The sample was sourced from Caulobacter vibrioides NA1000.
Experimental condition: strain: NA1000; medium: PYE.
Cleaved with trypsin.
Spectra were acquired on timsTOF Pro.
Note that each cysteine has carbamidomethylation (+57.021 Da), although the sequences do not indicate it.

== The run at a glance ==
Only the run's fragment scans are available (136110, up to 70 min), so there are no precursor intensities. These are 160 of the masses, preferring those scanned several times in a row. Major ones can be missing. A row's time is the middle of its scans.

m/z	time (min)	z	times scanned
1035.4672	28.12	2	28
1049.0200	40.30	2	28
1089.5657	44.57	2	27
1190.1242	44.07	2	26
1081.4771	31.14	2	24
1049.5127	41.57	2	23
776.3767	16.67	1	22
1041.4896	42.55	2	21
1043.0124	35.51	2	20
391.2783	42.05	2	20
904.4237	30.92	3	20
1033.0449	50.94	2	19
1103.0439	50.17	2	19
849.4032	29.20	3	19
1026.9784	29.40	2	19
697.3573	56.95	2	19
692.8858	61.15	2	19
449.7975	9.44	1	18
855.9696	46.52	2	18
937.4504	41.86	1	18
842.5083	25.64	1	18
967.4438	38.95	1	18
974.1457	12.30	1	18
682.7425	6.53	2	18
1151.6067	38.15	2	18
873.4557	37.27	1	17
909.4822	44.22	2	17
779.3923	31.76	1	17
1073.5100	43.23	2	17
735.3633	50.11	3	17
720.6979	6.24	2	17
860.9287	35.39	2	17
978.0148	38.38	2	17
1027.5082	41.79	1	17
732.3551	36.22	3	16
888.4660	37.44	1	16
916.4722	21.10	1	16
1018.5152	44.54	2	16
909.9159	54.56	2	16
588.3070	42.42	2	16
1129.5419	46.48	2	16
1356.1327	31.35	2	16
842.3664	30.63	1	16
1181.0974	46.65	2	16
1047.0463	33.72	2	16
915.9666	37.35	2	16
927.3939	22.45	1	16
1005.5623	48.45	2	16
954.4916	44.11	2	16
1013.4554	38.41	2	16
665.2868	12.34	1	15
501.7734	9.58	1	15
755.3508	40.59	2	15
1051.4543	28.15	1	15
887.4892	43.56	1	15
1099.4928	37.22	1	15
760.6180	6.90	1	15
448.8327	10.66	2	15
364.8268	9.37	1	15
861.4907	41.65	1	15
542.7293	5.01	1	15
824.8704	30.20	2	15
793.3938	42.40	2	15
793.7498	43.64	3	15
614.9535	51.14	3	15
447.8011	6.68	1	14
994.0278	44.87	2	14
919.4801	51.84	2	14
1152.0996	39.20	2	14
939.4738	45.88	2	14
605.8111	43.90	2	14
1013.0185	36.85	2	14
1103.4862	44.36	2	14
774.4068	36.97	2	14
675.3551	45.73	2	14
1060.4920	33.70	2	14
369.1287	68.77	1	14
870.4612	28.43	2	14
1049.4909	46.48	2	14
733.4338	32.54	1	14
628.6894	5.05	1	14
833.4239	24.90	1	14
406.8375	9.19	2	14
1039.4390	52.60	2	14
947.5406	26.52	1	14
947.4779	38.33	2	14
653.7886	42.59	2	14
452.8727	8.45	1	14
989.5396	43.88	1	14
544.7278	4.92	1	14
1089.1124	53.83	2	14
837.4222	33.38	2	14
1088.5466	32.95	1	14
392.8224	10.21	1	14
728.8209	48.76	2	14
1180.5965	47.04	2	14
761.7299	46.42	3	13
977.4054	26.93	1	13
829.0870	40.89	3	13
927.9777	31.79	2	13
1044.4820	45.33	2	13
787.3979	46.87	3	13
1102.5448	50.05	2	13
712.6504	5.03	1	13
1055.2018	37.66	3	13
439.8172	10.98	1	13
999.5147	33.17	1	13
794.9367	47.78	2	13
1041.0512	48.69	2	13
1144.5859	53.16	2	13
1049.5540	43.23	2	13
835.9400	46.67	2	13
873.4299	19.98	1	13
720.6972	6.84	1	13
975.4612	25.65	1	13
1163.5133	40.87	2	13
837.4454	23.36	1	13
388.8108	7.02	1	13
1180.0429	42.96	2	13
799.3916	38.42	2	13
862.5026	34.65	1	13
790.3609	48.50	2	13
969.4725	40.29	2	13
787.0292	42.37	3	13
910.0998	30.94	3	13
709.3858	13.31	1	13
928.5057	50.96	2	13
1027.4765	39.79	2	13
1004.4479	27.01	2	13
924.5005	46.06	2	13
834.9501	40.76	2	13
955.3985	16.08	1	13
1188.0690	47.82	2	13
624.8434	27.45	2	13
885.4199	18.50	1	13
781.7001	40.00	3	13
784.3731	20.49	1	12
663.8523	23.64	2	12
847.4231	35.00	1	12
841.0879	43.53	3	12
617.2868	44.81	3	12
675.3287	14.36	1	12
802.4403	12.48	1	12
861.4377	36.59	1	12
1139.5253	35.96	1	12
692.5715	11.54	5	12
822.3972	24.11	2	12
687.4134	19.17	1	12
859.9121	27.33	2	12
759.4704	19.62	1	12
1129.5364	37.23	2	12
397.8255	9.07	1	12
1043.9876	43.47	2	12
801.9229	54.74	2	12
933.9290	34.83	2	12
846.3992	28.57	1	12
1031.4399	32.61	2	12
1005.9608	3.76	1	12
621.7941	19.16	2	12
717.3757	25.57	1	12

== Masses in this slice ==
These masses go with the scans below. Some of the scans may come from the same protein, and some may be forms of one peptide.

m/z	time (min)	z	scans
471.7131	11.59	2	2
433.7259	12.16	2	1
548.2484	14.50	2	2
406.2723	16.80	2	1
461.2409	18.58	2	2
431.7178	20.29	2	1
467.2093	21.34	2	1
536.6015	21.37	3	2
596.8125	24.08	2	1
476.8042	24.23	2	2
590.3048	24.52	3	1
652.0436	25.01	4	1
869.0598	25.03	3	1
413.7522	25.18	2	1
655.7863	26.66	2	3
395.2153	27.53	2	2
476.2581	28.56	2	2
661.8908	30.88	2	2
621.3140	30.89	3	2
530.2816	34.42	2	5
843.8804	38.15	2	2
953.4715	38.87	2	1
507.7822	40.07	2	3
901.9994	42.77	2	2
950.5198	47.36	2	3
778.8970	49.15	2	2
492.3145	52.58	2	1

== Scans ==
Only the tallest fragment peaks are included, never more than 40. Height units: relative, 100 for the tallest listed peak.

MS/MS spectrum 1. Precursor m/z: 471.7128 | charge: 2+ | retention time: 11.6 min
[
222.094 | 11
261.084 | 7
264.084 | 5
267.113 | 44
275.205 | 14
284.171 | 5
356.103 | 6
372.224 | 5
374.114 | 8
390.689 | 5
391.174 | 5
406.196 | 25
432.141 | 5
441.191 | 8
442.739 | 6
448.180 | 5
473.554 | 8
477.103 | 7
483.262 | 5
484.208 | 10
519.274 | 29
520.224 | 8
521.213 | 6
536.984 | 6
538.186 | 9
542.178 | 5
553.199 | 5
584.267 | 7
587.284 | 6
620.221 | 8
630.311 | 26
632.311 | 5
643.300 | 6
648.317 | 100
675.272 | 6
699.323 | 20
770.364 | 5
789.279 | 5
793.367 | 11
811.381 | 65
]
Proposed peptides:
#1 MYEEDKK (0.99)
Source protein: Energy-dependent translational throttle protein EttA (ettA, A0A0H3CA59)
Peak assignments:
  275.205 y2
  519.274 y4
  648.317 y5
  811.381 y6
  406.196 y6^2
  553.199 b4
  372.224 y3-H2O
  630.311 y5-H2O
  793.367 y6-H2O
  267.113 a2

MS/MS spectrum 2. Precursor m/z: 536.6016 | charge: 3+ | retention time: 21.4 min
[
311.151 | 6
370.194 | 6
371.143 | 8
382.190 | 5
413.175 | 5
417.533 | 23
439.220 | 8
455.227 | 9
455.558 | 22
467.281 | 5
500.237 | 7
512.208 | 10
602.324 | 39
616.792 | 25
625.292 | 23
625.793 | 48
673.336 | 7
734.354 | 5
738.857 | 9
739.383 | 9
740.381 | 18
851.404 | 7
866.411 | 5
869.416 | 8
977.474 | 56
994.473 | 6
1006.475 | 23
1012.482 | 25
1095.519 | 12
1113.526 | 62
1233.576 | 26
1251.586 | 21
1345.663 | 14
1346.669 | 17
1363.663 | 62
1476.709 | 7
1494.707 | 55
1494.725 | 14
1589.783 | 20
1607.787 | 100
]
Proposed peptides:
#1 IMLHTGTDHLGQER (0.99)
Source protein: Ribonucleoside-diphosphate reductase (CCNA_03607, A0A0H3CC10)
Peak assignments:
  602.324 y5
  739.383 y6
  370.194 y6^2
  1012.482 y9
  1113.526 y10
  625.793 y11^2
  417.533 y11^3
  1363.663 y12
  455.227 y12^3
  1494.707 y13
  869.416 b8
  1006.475 b9
  994.473 y9-H2O
  1095.519 y10-H2O
  616.792 y11-H2O^2
  1345.663 y12-H2O
  673.336 y12-H2O^2
  1476.709 y13-H2O
  738.857 y13-H2O^2
  851.404 b8-H2O
  1607.787 p
  382.190 int(MLH)
  1346.669 y12-H2O isotope

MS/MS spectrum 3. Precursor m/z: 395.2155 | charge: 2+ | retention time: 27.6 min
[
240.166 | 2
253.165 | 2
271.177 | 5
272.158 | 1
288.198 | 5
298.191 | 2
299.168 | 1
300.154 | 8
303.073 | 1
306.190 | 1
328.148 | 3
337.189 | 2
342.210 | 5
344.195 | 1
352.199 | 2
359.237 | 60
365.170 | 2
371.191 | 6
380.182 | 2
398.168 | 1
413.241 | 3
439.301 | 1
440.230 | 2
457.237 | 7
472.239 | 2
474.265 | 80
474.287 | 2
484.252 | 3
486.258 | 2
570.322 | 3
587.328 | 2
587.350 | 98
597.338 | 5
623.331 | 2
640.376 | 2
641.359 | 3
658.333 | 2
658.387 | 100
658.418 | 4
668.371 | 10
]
Proposed peptides:
#1 MAIDALR (0.95)
Source protein: Energy-dependent translational throttle protein EttA (ettA, A0A0H3CA59)
Peak assignments:
  288.198 y2
  359.237 y3
  474.265 y4
  587.350 y5
  658.387 y6
  271.177 y2-NH3
  342.210 y3-NH3
  457.237 y4-NH3
  570.322 y5-NH3
  640.376 y6-H2O
  641.359 y6-NH3
  300.154 int(AID)
  371.191 int(AIDA)
  413.241 int(IDAL)

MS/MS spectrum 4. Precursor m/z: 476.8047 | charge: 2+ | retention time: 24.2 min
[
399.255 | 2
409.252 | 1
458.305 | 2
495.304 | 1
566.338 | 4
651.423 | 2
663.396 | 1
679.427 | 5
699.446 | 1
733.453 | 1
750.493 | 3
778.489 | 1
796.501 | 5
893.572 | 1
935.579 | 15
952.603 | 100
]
Proposed peptides:
#1 RPQLALVR (0.90)
Source protein: Ribonucleoside-diphosphate reductase (CCNA_03607, A0A0H3CC10)
Peak assignments:
  458.305 y4
  699.446 y6
  796.501 y7
  495.304 b4
  566.338 b5
  679.427 b6
  778.489 b7
  651.423 a6
  750.493 a7
  952.603 p

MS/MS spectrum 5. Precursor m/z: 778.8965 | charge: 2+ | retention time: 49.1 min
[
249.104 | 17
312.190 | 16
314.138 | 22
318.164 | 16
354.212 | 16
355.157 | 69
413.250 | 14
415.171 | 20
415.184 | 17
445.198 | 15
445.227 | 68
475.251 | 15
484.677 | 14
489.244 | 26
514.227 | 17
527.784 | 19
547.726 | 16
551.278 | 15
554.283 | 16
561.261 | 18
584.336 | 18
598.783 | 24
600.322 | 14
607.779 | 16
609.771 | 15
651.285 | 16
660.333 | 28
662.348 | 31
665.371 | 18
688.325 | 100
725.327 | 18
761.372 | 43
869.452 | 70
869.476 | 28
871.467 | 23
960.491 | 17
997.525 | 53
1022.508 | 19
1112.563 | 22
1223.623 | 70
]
Proposed peptides:
#1 GYLPQEPVLDPTLD (0.65)
Source protein: Energy-dependent translational throttle protein EttA (ettA, A0A0H3CA59), if the peptide is right
Peak assignments:
  445.227 y4
  869.452 y8
  1223.623 y11
  688.325 b6
  997.525 b9
  1112.563 b10
  660.333 a6
  312.190 int(PTL)
  355.157 int(PQE)
  551.278 int(PQEPV)

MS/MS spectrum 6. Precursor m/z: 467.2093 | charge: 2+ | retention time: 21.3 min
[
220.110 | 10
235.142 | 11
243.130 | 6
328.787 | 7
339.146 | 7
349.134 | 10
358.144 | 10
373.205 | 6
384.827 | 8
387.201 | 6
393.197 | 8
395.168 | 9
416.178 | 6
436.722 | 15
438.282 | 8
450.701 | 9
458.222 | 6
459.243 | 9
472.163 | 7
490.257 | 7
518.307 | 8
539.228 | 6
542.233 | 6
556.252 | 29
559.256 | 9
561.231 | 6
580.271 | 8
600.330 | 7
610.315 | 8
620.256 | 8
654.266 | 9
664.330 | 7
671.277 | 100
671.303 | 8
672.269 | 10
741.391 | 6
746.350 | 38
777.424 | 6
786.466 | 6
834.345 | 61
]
Proposed peptides:
#1 VYDYMSR (0.99)
Source protein: Ribonucleoside-diphosphate reductase (CCNA_03607, A0A0H3CC10)
Peak assignments:
  393.197 y3
  556.252 y4
  671.277 y5
  834.345 y6
  672.269 b5
  539.228 y4-NH3
  654.266 b5-H2O
  235.142 a2

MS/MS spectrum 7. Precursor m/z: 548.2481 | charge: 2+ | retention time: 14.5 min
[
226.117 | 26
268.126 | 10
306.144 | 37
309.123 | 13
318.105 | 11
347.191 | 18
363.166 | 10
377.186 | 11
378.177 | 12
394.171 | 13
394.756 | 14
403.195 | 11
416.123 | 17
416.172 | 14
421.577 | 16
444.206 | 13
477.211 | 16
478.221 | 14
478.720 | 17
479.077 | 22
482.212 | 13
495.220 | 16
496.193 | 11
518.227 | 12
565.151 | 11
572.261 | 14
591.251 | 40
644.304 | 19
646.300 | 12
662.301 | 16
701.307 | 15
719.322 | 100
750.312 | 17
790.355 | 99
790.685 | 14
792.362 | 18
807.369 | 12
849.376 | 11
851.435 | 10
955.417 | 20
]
Proposed peptides:
#1 AAYAGAEDKAE (0.99)
Source protein: Ribonucleoside-diphosphate reductase (CCNA_03607, A0A0H3CC10)
Peak assignments:
  347.191 y3
  591.251 y5
  662.301 y6
  719.322 y7
  790.355 y8
  477.211 y9^2
  306.144 b3
  377.186 b4
  444.206 y4-H2O
  701.307 y7-H2O
  363.166 int(AYAG)

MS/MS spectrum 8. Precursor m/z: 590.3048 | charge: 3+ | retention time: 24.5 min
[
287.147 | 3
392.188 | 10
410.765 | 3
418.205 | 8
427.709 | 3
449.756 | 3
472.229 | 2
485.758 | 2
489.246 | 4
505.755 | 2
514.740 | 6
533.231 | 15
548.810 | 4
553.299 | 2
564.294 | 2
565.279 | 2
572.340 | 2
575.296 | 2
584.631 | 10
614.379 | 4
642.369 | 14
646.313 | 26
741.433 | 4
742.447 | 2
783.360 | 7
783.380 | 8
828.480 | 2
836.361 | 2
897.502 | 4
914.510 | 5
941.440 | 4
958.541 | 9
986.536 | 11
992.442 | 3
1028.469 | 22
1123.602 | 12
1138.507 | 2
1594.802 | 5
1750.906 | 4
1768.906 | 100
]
Proposed peptides:
#1 FRPGLAVSSAHIDNER (0.99)
Source protein: LacI-family transcriptional regulator (CCNA_01699, A0A0H3CA26)
Peak assignments:
  418.205 y3
  533.231 y4
  646.313 y5
  783.380 y6
  392.188 y6^2
  427.709 y7^2
  941.440 y8
  1028.469 y9
  514.740 y9^2
  489.246 y14^3
  642.369 b6
  741.433 b7
  828.480 b8
  986.536 b10
  1123.602 b11
  1594.802 b15
  287.147 b2-NH3
  897.502 b9-H2O
  553.299 b11-H2O^2
  614.379 a6
  958.541 a10
  584.631 p-NH3^3
  1768.906 p

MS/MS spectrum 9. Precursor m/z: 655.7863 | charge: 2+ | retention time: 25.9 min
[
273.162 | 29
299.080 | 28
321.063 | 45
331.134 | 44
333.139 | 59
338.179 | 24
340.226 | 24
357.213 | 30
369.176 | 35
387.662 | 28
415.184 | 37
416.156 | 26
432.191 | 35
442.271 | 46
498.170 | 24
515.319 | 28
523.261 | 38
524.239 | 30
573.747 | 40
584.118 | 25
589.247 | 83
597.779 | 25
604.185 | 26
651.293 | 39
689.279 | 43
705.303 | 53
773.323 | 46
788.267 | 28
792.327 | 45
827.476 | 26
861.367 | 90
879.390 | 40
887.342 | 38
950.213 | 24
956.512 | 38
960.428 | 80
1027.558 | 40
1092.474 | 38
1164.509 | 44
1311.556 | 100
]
Proposed peptides:
#1 TAVCCLSSVNAE (0.75)
Source protein: Ribonucleoside-diphosphate reductase (CCNA_03607, A0A0H3CC10), if the peptide is right
Peak assignments:
  333.139 y3
  879.390 y8
  432.191 b4
  705.303 b6
  792.327 b7
  1092.474 b10
  415.184 y4-NH3
  589.247 y6-NH3
  861.367 b8-H2O
  960.428 b9-H2O

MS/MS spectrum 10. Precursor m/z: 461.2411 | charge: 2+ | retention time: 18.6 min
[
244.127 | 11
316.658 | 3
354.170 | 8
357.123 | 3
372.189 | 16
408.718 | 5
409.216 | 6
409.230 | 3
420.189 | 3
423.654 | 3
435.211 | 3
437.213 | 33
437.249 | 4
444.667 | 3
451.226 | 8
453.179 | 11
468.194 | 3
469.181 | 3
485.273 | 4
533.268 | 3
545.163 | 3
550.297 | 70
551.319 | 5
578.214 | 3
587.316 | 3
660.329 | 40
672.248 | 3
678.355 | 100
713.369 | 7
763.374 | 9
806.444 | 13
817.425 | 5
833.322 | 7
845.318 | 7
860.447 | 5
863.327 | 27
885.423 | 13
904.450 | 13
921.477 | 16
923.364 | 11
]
Proposed peptides:
#1 DKQIFDR (0.95)
Source protein: Energy-dependent translational throttle protein EttA (ettA, A0A0H3CA59)
Peak assignments:
  437.213 y3
  550.297 y4
  678.355 y5
  806.444 y6
  244.127 b2
  372.189 b3
  485.273 b4
  420.189 y3-NH3
  533.268 y4-NH3
  354.170 b3-H2O
  921.477 p

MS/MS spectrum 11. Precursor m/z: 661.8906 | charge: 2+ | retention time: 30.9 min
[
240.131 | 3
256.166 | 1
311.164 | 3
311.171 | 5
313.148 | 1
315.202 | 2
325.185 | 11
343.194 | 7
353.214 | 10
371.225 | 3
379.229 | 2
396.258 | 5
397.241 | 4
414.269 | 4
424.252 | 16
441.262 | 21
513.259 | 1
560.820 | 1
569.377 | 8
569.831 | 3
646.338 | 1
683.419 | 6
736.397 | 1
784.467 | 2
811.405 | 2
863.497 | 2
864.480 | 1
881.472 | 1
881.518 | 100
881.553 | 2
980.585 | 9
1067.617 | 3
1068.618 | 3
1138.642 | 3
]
Proposed peptides:
#1 LAASVPTNPVVVR (0.99)
Source protein: Rrf2 family protein (CCNA_00131, A0A0H3C5A0)
Peak assignments:
  569.377 y5
  683.419 y6
  784.467 y7
  881.518 y8
  441.262 y8^2
  980.585 y9
  1067.617 y10
  1138.642 y11
  569.831 y11^2
  256.166 b3
  343.194 b4
  863.497 y8-H2O
  864.480 y8-NH3
  560.820 y11-H2O^2
  325.185 b4-H2O
  424.252 b5-H2O
  736.397 b8-H2O
  315.202 a4
  311.171 int(NPV)
  313.148 int(PTN)
  1068.618 y10 isotope

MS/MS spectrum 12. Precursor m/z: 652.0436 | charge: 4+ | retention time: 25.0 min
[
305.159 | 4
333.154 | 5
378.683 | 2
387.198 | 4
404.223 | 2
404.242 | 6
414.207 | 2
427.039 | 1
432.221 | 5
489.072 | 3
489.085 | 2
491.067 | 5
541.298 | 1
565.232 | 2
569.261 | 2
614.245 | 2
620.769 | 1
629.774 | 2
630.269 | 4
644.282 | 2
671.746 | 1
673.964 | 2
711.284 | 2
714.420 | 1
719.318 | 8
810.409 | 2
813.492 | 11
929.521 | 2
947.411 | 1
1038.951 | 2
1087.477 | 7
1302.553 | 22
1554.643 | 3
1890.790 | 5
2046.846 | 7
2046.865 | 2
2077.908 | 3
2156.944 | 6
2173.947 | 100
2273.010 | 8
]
Proposed peptides:
#1 AGGFVPGGASLHNCMSDHGPDVASHK (0.60)
Source protein: Homogentisate 1,2-dioxygenase (hmgA, B8H072), if the peptide is right
Peak assignments:
  810.409 y8
  1554.643 y14
  673.964 y19^3
  1038.951 y20^2
  2173.947 y21
  1087.477 y21^2
  2273.010 y22
  333.154 b4
  432.221 b5
  2156.944 y21-NH3
  2046.846 b21-H2O
  305.159 a4

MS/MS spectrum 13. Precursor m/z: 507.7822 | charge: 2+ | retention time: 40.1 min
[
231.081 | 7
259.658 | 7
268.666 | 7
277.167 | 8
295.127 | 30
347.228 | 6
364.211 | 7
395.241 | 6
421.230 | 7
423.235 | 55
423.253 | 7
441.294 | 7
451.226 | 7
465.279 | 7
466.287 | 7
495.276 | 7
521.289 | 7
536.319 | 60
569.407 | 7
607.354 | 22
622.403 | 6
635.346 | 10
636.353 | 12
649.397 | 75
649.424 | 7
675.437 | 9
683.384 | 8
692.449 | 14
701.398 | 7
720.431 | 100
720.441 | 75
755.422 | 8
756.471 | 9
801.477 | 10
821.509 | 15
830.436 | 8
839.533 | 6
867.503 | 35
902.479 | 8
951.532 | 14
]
Proposed peptides:
#1 LATHILAFE (0.99)
Source protein: Energy-dependent translational throttle protein EttA (ettA, A0A0H3CA59)
Peak assignments:
  295.127 y2
  830.436 y7
  423.235 b4
  536.319 b5
  268.666 b5^2
  649.397 b6
  720.441 b7
  867.503 b8
  259.658 b5-H2O^2
  395.241 a4
  465.279 int(THIL)

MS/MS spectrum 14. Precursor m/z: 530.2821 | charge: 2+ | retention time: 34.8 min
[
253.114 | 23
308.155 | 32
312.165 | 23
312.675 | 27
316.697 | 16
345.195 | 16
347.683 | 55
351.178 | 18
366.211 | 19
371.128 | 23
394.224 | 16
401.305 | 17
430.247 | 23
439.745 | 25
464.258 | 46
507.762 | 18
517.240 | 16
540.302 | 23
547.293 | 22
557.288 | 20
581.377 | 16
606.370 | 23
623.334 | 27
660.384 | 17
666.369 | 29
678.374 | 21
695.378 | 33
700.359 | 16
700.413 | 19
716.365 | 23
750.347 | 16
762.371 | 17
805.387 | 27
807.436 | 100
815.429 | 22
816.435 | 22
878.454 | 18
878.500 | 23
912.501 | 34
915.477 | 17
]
Proposed peptides:
#1 FPVAAHALAY (0.99)
Source protein: Rrf2 family protein (CCNA_00131, A0A0H3C5A0)
Peak assignments:
  253.114 y2
  716.365 y7
  815.429 y8
  912.501 y9
  623.334 b6
  312.165 b6^2
  347.683 b7^2
  807.436 b8
  878.500 b9
  439.745 b9^2
  547.293 int(PVAAHA)
  816.435 y8 isotope

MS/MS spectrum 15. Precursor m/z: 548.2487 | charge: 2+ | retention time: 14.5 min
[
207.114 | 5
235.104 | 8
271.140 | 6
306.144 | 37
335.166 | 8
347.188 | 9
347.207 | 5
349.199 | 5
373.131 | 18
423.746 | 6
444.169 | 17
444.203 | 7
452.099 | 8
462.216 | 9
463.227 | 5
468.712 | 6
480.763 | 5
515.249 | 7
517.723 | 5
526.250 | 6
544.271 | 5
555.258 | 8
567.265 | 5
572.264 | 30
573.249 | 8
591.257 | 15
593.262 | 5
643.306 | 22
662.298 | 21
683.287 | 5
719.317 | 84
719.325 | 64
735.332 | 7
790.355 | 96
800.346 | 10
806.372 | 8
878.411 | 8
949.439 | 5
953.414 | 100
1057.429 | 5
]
The same precursor as scan 7 and at about the same time. Shared peaks include scan 7's b3, y3, y5, y6, y7 and y8.
Proposed peptides:
#1 AAYAGAEDKAE (0.99)
Source protein: Ribonucleoside-diphosphate reductase (CCNA_03607, A0A0H3CC10)
Peak assignments:
  347.188 y3
  462.216 y4
  591.257 y5
  662.298 y6
  719.317 y7
  790.355 y8
  953.414 y9
  306.144 b3
  444.203 y4-H2O
  573.249 y5-H2O
  373.131 int(GAED)

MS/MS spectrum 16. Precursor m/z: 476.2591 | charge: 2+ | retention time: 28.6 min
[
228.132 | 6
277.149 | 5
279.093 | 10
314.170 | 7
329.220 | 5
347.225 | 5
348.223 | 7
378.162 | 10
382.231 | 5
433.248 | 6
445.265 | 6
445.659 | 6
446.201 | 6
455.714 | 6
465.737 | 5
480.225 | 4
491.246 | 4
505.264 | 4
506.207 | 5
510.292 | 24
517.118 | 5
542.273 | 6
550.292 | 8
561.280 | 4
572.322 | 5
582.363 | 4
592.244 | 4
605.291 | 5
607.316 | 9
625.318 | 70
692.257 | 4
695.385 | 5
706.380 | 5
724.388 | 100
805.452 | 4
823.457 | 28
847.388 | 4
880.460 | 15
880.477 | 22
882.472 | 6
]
Proposed peptides:
#1 AGVVDYLSK (0.99)
Source protein: Two-component receiver protein SpdR (spdR, A0A0H3C6B9)
Peak assignments:
  347.225 y3
  510.292 y4
  625.318 y5
  724.388 y6
  823.457 y7
  880.477 y8
  228.132 b3
  605.291 b6
  329.220 y3-H2O
  607.316 y5-H2O
  706.380 y6-H2O
  805.452 y7-H2O
  314.170 int(VVD)
  491.246 int(VDYL)

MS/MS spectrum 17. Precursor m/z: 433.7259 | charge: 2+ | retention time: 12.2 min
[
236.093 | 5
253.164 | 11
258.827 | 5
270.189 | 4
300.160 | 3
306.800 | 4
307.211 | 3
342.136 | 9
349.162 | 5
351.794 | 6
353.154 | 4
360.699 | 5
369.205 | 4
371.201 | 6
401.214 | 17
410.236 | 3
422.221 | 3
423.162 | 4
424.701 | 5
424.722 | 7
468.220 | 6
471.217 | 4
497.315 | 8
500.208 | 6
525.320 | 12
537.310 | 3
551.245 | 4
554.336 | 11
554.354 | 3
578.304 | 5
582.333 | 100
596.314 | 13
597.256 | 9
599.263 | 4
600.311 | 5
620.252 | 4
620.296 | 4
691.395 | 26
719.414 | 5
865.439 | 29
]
Proposed peptides:
#1 LRPSAGHE (0.90)
Source protein: Homogentisate 1,2-dioxygenase (hmgA, B8H072)
Peak assignments:
  342.136 y3
  500.208 y5
  597.256 y6
  270.189 b2
  525.320 b5
  582.333 b6
  253.164 b2-NH3
  497.315 a5
  554.336 a6
  424.722 p-H2O^2
  353.154 int(SAGH)

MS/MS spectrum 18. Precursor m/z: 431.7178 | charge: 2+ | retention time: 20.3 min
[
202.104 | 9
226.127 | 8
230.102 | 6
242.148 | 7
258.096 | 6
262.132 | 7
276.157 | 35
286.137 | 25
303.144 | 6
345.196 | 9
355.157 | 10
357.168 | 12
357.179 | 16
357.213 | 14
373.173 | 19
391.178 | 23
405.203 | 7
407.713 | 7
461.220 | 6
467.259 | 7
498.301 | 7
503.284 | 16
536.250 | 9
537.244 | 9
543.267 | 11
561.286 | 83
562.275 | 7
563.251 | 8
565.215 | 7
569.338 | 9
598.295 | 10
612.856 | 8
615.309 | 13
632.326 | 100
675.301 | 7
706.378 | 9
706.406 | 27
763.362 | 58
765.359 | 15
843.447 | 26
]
Proposed peptides:
#1 VMAGLDKE (0.99)
Source protein: Energy-dependent translational throttle protein EttA (ettA, A0A0H3CA59)
Peak assignments:
  276.157 y2
  391.178 y3
  561.286 y5
  632.326 y6
  763.362 y7
  373.173 y3-H2O
  543.267 y5-H2O
  615.309 y6-NH3
  242.148 int(AGL)
  286.137 int(GLD)
  357.213 int(LDK)

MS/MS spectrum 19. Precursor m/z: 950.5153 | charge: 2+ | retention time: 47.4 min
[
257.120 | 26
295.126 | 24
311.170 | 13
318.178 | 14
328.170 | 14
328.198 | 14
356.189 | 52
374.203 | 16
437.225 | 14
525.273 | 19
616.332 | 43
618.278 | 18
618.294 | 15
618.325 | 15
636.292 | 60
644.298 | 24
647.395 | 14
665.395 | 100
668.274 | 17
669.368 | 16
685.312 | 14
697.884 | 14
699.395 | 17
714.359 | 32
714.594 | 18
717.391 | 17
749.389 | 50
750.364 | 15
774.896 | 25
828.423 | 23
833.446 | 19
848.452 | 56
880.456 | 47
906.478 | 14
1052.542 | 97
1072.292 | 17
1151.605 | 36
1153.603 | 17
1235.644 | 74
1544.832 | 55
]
Proposed peptides:
#1 AANVPLVPGRPPPPELFE (0.55)
Source protein: Putative pyruvate, phosphate dikinase regulatory protein (CC_0001, Q9AC59), if the peptide is right
Peak assignments:
  295.126 y2
  828.423 y7
  1235.644 y11
  618.325 y11^2
  1544.832 y14
  257.120 b3
  356.189 b4
  665.395 b7
  906.478 y17-NH3^2
  647.395 b7-H2O
  328.198 a4
  311.170 int(NVP)

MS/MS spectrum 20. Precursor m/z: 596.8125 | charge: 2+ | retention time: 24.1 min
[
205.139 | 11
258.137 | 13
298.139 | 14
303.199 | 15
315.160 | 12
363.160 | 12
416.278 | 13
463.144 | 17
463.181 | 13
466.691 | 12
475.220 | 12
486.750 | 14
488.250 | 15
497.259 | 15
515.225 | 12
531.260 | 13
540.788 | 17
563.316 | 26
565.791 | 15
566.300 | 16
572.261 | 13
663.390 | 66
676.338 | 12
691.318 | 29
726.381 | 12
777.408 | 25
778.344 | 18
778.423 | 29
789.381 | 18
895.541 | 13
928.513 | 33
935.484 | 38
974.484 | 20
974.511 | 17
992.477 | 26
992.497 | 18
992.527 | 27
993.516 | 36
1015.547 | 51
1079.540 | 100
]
Proposed peptides:
#1 ISGGTDVM[Oxidation]IVGK (0.99)
Source protein: Energy-dependent translational throttle protein EttA (ettA, A0A0H3CA59)
Peak assignments:
  303.199 y3
  416.278 y4
  563.316 y5
  777.408 y7
  935.484 y9
  992.497 y10
  315.160 b4
  974.484 y10-H2O
  531.260 y11-H2O^2
  463.181 int(TDVM[Oxidation])
  475.220 int(DVM[Oxidation]I)

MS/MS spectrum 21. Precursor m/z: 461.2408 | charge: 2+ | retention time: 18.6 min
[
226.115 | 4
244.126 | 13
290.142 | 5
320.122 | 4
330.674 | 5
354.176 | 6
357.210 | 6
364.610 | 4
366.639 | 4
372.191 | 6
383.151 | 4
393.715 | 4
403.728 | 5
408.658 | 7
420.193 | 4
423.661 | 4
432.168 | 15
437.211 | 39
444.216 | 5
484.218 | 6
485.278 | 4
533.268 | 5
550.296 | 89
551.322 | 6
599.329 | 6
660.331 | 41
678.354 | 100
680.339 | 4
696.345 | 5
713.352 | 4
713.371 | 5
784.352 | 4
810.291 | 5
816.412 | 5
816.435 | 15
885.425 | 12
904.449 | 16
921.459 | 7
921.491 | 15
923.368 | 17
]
Same precursor as scan 10 and at about the same time. Recurring here: that scan's b2, b3, b4, y3, y4 and y5.
Proposed peptides:
#1 DKQIFDR (0.99)
Source protein: Energy-dependent translational throttle protein EttA (ettA, A0A0H3CA59)
Peak assignments:
  290.142 y2
  437.211 y3
  550.296 y4
  678.354 y5
  403.728 y6^2
  244.126 b2
  372.191 b3
  485.278 b4
  420.193 y3-NH3
  533.268 y4-NH3
  330.674 y5-H2O^2
  226.115 b2-H2O
  354.176 b3-H2O

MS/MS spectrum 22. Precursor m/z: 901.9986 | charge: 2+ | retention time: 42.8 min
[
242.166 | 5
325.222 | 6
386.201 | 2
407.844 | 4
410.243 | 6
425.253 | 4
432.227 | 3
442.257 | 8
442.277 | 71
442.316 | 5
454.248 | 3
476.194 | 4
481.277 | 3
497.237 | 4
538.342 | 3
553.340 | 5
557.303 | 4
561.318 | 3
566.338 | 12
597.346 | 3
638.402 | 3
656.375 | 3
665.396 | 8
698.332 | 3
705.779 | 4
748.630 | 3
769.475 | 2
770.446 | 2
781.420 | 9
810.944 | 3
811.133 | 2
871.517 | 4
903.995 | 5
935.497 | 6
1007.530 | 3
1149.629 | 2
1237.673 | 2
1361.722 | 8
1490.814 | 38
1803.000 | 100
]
Proposed peptides:
#1 IAGAPGVVMHTIVDPGLR (0.90)
Source protein: Putative pyruvate, phosphate dikinase regulatory protein (CC_0001, Q9AC59)
Peak assignments:
  442.277 y4
  557.303 y5
  656.375 y6
  1237.673 y11
  1490.814 y14
  781.420 y15^2
  410.243 b5
  566.338 b7
  665.396 b8
  1361.722 b14
  425.253 y4-NH3
  1803.000 p

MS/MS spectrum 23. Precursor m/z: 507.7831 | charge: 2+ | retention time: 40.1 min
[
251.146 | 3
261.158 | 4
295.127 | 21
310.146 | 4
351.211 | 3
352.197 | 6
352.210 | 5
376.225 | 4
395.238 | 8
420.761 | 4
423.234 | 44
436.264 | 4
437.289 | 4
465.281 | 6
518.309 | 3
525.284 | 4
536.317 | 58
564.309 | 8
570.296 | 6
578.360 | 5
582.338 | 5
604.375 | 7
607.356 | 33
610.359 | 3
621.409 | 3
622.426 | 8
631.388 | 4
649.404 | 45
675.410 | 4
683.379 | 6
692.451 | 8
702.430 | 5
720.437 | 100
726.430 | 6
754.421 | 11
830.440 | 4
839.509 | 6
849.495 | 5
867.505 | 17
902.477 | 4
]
Same precursor as scan 13 and at about the same time. Recurring here: that scan's b4, b5, b6, b7, b8, y2 and y7.
Proposed peptides:
#1 LATHILAFE (0.99)
Source protein: Energy-dependent translational throttle protein EttA (ettA, A0A0H3CA59)
Peak assignments:
  295.127 y2
  830.440 y7
  423.234 b4
  536.317 b5
  649.404 b6
  720.437 b7
  867.505 b8
  518.309 b5-H2O
  631.388 b6-H2O
  702.430 b7-H2O
  849.495 b8-H2O
  395.238 a4
  621.409 a6
  839.509 a8
  352.197 int(THI)
  465.281 int(THIL)

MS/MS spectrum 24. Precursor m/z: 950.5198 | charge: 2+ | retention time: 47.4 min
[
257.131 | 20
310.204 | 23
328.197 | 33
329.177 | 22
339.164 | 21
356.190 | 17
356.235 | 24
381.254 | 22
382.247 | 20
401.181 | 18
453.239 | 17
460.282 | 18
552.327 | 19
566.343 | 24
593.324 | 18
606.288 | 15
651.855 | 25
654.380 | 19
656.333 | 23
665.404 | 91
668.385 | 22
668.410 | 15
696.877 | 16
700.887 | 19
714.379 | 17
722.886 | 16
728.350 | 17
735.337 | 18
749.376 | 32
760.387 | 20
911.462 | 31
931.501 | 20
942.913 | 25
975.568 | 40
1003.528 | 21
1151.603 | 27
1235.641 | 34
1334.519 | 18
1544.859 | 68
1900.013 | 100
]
Proposed peptides:
#1 AANVPLVPGRPPPPELFE (0.60)
Source protein: Putative pyruvate, phosphate dikinase regulatory protein (CC_0001, Q9AC59), if the peptide is right
Peak assignments:
  1235.641 y11
  1544.859 y14
  356.190 b4
  453.239 b5
  665.404 b7
  975.568 b10
  339.164 b4-NH3
  328.197 a4

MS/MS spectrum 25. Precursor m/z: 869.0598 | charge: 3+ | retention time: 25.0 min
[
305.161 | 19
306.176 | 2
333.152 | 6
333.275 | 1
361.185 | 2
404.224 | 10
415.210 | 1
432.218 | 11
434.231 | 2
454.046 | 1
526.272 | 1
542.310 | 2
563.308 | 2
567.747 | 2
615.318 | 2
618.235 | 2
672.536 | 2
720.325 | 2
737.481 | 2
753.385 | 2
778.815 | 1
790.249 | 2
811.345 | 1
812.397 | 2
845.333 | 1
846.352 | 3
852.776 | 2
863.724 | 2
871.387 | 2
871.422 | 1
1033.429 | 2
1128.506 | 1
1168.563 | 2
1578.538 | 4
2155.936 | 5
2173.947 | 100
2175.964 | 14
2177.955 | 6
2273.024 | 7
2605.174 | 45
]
Proposed peptides:
#1 AGGFVPGGASLHNCMSDHGPDVASHK (0.60)
Source protein: Homogentisate 1,2-dioxygenase (hmgA, B8H072), if the peptide is right
Peak assignments:
  753.385 y7
  846.352 y15^2
  2173.947 y21
  2273.024 y22
  333.152 b4
  432.218 b5
  526.272 b12^2
  2155.936 y21-H2O
  1128.506 y22-NH3^2
  720.325 b15-NH3^2
  305.161 a4
  2605.174 p
  361.185 int(GGFV)

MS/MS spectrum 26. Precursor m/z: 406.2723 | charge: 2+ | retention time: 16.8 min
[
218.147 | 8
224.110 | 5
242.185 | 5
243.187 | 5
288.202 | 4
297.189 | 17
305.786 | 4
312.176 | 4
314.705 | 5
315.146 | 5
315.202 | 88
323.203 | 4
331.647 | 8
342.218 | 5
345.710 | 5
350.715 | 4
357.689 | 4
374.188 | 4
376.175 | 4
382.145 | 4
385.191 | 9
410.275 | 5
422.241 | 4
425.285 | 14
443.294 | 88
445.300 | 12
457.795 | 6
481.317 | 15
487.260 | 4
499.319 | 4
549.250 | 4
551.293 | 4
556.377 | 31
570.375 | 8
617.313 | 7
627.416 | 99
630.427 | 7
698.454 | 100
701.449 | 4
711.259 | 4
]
Proposed peptides:
#1 LAAIKPAK (0.99)
Source protein: Ribonucleoside-diphosphate reductase (CCNA_03607, A0A0H3CC10)
Peak assignments:
  218.147 y2
  315.202 y3
  443.294 y4
  556.377 y5
  627.416 y6
  698.454 y7
  297.189 y3-H2O
  425.285 y4-H2O
  242.185 int(IK)
  410.275 int(AIKP)

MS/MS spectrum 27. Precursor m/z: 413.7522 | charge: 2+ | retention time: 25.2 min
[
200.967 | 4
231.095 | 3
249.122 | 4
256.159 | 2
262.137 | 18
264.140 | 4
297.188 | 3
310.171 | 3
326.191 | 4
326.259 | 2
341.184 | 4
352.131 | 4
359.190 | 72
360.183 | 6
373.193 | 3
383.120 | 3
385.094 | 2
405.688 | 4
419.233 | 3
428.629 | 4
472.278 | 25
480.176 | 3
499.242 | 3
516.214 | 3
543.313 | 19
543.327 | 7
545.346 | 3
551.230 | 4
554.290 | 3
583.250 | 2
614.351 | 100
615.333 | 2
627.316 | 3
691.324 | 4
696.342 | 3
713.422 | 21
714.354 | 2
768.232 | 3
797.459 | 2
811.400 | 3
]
Proposed peptides:
#1 LVAALPDK (0.99)
Source protein: Two-component receiver protein SpdR (spdR, A0A0H3C6B9)
Peak assignments:
  262.137 y2
  359.190 y3
  472.278 y4
  543.313 y5
  614.351 y6
  713.422 y7
  341.184 y3-H2O

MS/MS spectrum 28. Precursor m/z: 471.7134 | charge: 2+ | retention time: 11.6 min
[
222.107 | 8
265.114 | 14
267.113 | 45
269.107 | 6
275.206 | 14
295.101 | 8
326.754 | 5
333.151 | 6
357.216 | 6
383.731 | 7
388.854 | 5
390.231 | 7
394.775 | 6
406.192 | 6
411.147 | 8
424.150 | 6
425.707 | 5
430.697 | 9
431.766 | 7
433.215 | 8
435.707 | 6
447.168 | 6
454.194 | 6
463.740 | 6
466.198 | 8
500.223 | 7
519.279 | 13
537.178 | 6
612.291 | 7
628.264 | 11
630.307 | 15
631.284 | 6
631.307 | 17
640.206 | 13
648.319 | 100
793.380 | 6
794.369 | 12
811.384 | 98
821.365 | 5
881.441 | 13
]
Same precursor as scan 1 and at about the same time. The peaks in common include that scan's y2, y4, y5, y6 and y6^2.
Proposed peptides:
#1 MYEEDKK (0.99)
Source protein: Energy-dependent translational throttle protein EttA (ettA, A0A0H3CA59)
Peak assignments:
  275.206 y2
  390.231 y3
  519.279 y4
  648.319 y5
  811.384 y6
  406.192 y6^2
  424.150 b3
  630.307 y5-H2O
  631.284 y5-NH3
  793.380 y6-H2O
  267.113 a2
  537.178 int(YEED)

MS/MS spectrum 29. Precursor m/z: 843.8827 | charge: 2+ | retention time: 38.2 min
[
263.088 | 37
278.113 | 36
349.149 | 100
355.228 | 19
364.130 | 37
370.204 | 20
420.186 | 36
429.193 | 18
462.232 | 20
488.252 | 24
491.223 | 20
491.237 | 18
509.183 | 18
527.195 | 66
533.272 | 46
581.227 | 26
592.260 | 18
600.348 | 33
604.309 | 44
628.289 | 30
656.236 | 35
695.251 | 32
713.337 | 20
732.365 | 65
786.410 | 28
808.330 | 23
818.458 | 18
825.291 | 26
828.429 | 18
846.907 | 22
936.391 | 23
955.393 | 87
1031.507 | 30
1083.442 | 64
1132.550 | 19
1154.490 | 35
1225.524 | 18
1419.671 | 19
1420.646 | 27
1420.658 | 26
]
Proposed peptides:
#1 YNALAAQLGEEYTDE (0.99)
Source protein: Energy-dependent translational throttle protein EttA (ettA, A0A0H3CA59)
Peak assignments:
  263.088 y2
  364.130 y3
  527.195 y4
  656.236 y5
  955.393 y8
  1083.442 y9
  1154.490 y10
  1225.524 y11
  278.113 b2
  349.149 b3
  462.232 b4
  533.272 b5
  604.309 b6
  732.365 b7
  1031.507 b10
  509.183 y4-H2O
  828.429 b8-NH3
  370.204 int(NALA)

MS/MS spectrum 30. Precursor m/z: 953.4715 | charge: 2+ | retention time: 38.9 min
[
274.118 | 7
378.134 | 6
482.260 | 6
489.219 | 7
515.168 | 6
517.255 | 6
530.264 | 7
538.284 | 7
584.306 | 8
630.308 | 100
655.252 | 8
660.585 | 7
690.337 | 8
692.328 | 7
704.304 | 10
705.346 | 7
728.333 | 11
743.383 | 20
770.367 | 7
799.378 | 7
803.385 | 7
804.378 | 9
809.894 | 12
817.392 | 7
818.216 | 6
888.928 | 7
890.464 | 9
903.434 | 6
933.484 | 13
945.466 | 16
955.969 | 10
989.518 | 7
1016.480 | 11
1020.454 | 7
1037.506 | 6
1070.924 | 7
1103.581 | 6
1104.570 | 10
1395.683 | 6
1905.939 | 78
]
Proposed peptides:
#1 ICQSQSVNVFLPGDVDK (0.99)
Source protein: Ribonucleoside-diphosphate reductase (CCNA_03607, A0A0H3CC10)
Peak assignments:
  630.308 y6
  743.383 y7
  890.464 y8
  989.518 y9
  1103.581 y10
  274.118 b2
  489.219 b4
  704.304 b6
  803.385 b7
  1016.480 b9
  1905.939 p

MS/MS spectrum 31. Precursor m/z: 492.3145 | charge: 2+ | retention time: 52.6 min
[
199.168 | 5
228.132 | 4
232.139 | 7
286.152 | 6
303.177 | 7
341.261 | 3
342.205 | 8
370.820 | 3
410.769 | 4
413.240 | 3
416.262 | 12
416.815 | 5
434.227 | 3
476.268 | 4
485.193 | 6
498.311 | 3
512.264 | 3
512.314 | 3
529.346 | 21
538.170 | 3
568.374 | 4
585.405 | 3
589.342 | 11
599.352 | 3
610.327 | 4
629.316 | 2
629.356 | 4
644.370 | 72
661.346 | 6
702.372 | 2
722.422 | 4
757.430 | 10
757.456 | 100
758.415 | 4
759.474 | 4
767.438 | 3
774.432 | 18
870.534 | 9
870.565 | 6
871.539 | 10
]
Proposed peptides:
#1 LLLDILAGR (0.99)
Source protein: LacI-family transcriptional regulator (CCNA_01699, A0A0H3CA26)
Peak assignments:
  232.139 y2
  303.177 y3
  416.262 y4
  529.346 y5
  644.370 y6
  757.456 y7
  870.534 y8
  568.374 b5
  286.152 y3-NH3
  512.314 y5-NH3
  342.205 int(LLD)
  413.240 int(DILA)
  871.539 y8 isotope

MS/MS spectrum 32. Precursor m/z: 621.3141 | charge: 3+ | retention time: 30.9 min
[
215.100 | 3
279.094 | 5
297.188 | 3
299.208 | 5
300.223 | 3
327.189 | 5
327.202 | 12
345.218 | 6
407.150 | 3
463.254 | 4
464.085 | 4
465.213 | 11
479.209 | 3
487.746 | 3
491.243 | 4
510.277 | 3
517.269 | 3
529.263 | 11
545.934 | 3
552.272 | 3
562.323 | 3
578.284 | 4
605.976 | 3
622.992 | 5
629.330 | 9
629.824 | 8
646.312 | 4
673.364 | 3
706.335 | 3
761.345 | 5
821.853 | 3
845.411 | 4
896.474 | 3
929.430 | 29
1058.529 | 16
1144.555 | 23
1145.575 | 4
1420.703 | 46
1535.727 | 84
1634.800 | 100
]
Relative to scan 16, this peptide measures about 910.42 Da heavier. Shifted by that mass: scan 16's y4 to 1420.703 (y13 here), y5 to 1535.727 (y14 here), y6 to 1634.800 (y15 here).
Proposed peptides:
#1 AGVVDYLSKPADADDVAR (0.99)
Source protein: Two-component receiver protein SpdR (spdR, A0A0H3C6B9)
Peak assignments:
  345.218 y3
  646.312 y6
  761.345 y7
  929.430 y9
  465.213 y9^2
  529.263 y10^2
  1144.555 y11
  629.330 y12^2
  1420.703 y13
  1535.727 y14
  1634.800 y15
  327.202 b4
  299.208 a4
  215.100 int(VD)
  279.094 int(DY)
  479.209 int(DYLS)

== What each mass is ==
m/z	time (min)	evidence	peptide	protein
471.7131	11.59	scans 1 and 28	MYEEDKK	ettA
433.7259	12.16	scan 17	LRPSAGHE	hmgA
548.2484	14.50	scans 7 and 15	AAYAGAEDKAE	Ribonucleoside-diphosphate reductase (A0A0H3CC10)
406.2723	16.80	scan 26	LAAIKPAK	Ribonucleoside-diphosphate reductase (A0A0H3CC10)
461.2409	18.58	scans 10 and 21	DKQIFDR	ettA
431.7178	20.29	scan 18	VMAGLDKE	ettA
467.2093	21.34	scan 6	VYDYMSR	Ribonucleoside-diphosphate reductase (A0A0H3CC10)
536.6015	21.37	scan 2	IMLHTGTDHLGQER	Ribonucleoside-diphosphate reductase (A0A0H3CC10)
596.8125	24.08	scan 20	ISGGTDVM[Oxidation]IVGK	ettA
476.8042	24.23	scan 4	RPQLALVR	Ribonucleoside-diphosphate reductase (A0A0H3CC10)
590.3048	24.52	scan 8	FRPGLAVSSAHIDNER	LacI-family transcriptional regulator (A0A0H3CA26)
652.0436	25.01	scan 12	AGGFVPGGASLHNCMSDHGPDVASHK (uncertain)	hmgA, if the peptide is right
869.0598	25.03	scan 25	AGGFVPGGASLHNCMSDHGPDVASHK (uncertain)	hmgA, if the peptide is right
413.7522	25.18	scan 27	LVAALPDK	spdR
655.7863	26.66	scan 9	TAVCCLSSVNAE (uncertain)	Ribonucleoside-diphosphate reductase (A0A0H3CC10), if the peptide is right
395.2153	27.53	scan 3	MAIDALR	ettA
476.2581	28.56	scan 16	AGVVDYLSK	spdR
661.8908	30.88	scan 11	LAASVPTNPVVVR	Rrf2 family protein (A0A0H3C5A0)
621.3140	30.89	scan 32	AGVVDYLSKPADADDVAR	spdR
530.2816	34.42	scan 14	FPVAAHALAY	Rrf2 family protein (A0A0H3C5A0)
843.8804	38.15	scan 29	YNALAAQLGEEYTDE	ettA
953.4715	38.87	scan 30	ICQSQSVNVFLPGDVDK	Ribonucleoside-diphosphate reductase (A0A0H3CC10)
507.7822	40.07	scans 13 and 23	LATHILAFE	ettA
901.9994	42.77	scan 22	IAGAPGVVMHTIVDPGLR	CC_0001
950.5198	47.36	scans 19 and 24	AANVPLVPGRPPPPELFE (uncertain)	CC_0001, if the peptide is right
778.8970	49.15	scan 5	GYLPQEPVLDPTLD (uncertain)	ettA, if the peptide is right
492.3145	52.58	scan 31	LLLDILAGR	LacI-family transcriptional regulator (A0A0H3CA26)

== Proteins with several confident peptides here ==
- Scans 1, 3, 10, 13, 18, 20, 21, 23, 28 and 29: 7 peptides of Energy-dependent translational throttle protein EttA (ettA, A0A0H3CA59). These scans cover residues 52-59, 97-118, 144-150, 408-419, 507-515 and 529-535 of its 555 residues. Scan 5 may belong here too.
- Scans 2, 4, 6, 7, 15, 26 and 30: 6 peptides of Ribonucleoside-diphosphate reductase (CCNA_03607, A0A0H3CC10). These scans cover residues 19-34, 86-92, 307-320, 551-567 and 596-606 of its 627 residues. Scan 9 may belong here too.
- Scans 8 and 31: 2 peptides of LacI-family transcriptional regulator (CCNA_01699, A0A0H3CA26). These scans cover residues 149-164 and 303-311 of its 335 residues.
- Scans 11 and 14: 2 peptides of Rrf2 family protein (CCNA_00131, A0A0H3C5A0). These scans cover residues 7-16 and 34-46 of its 140 residues.
- Scans 16, 27 and 32: 3 peptides of Two-component receiver protein SpdR (spdR, A0A0H3C6B9). These scans cover residues 7-14 and 106-123 of its 185 residues.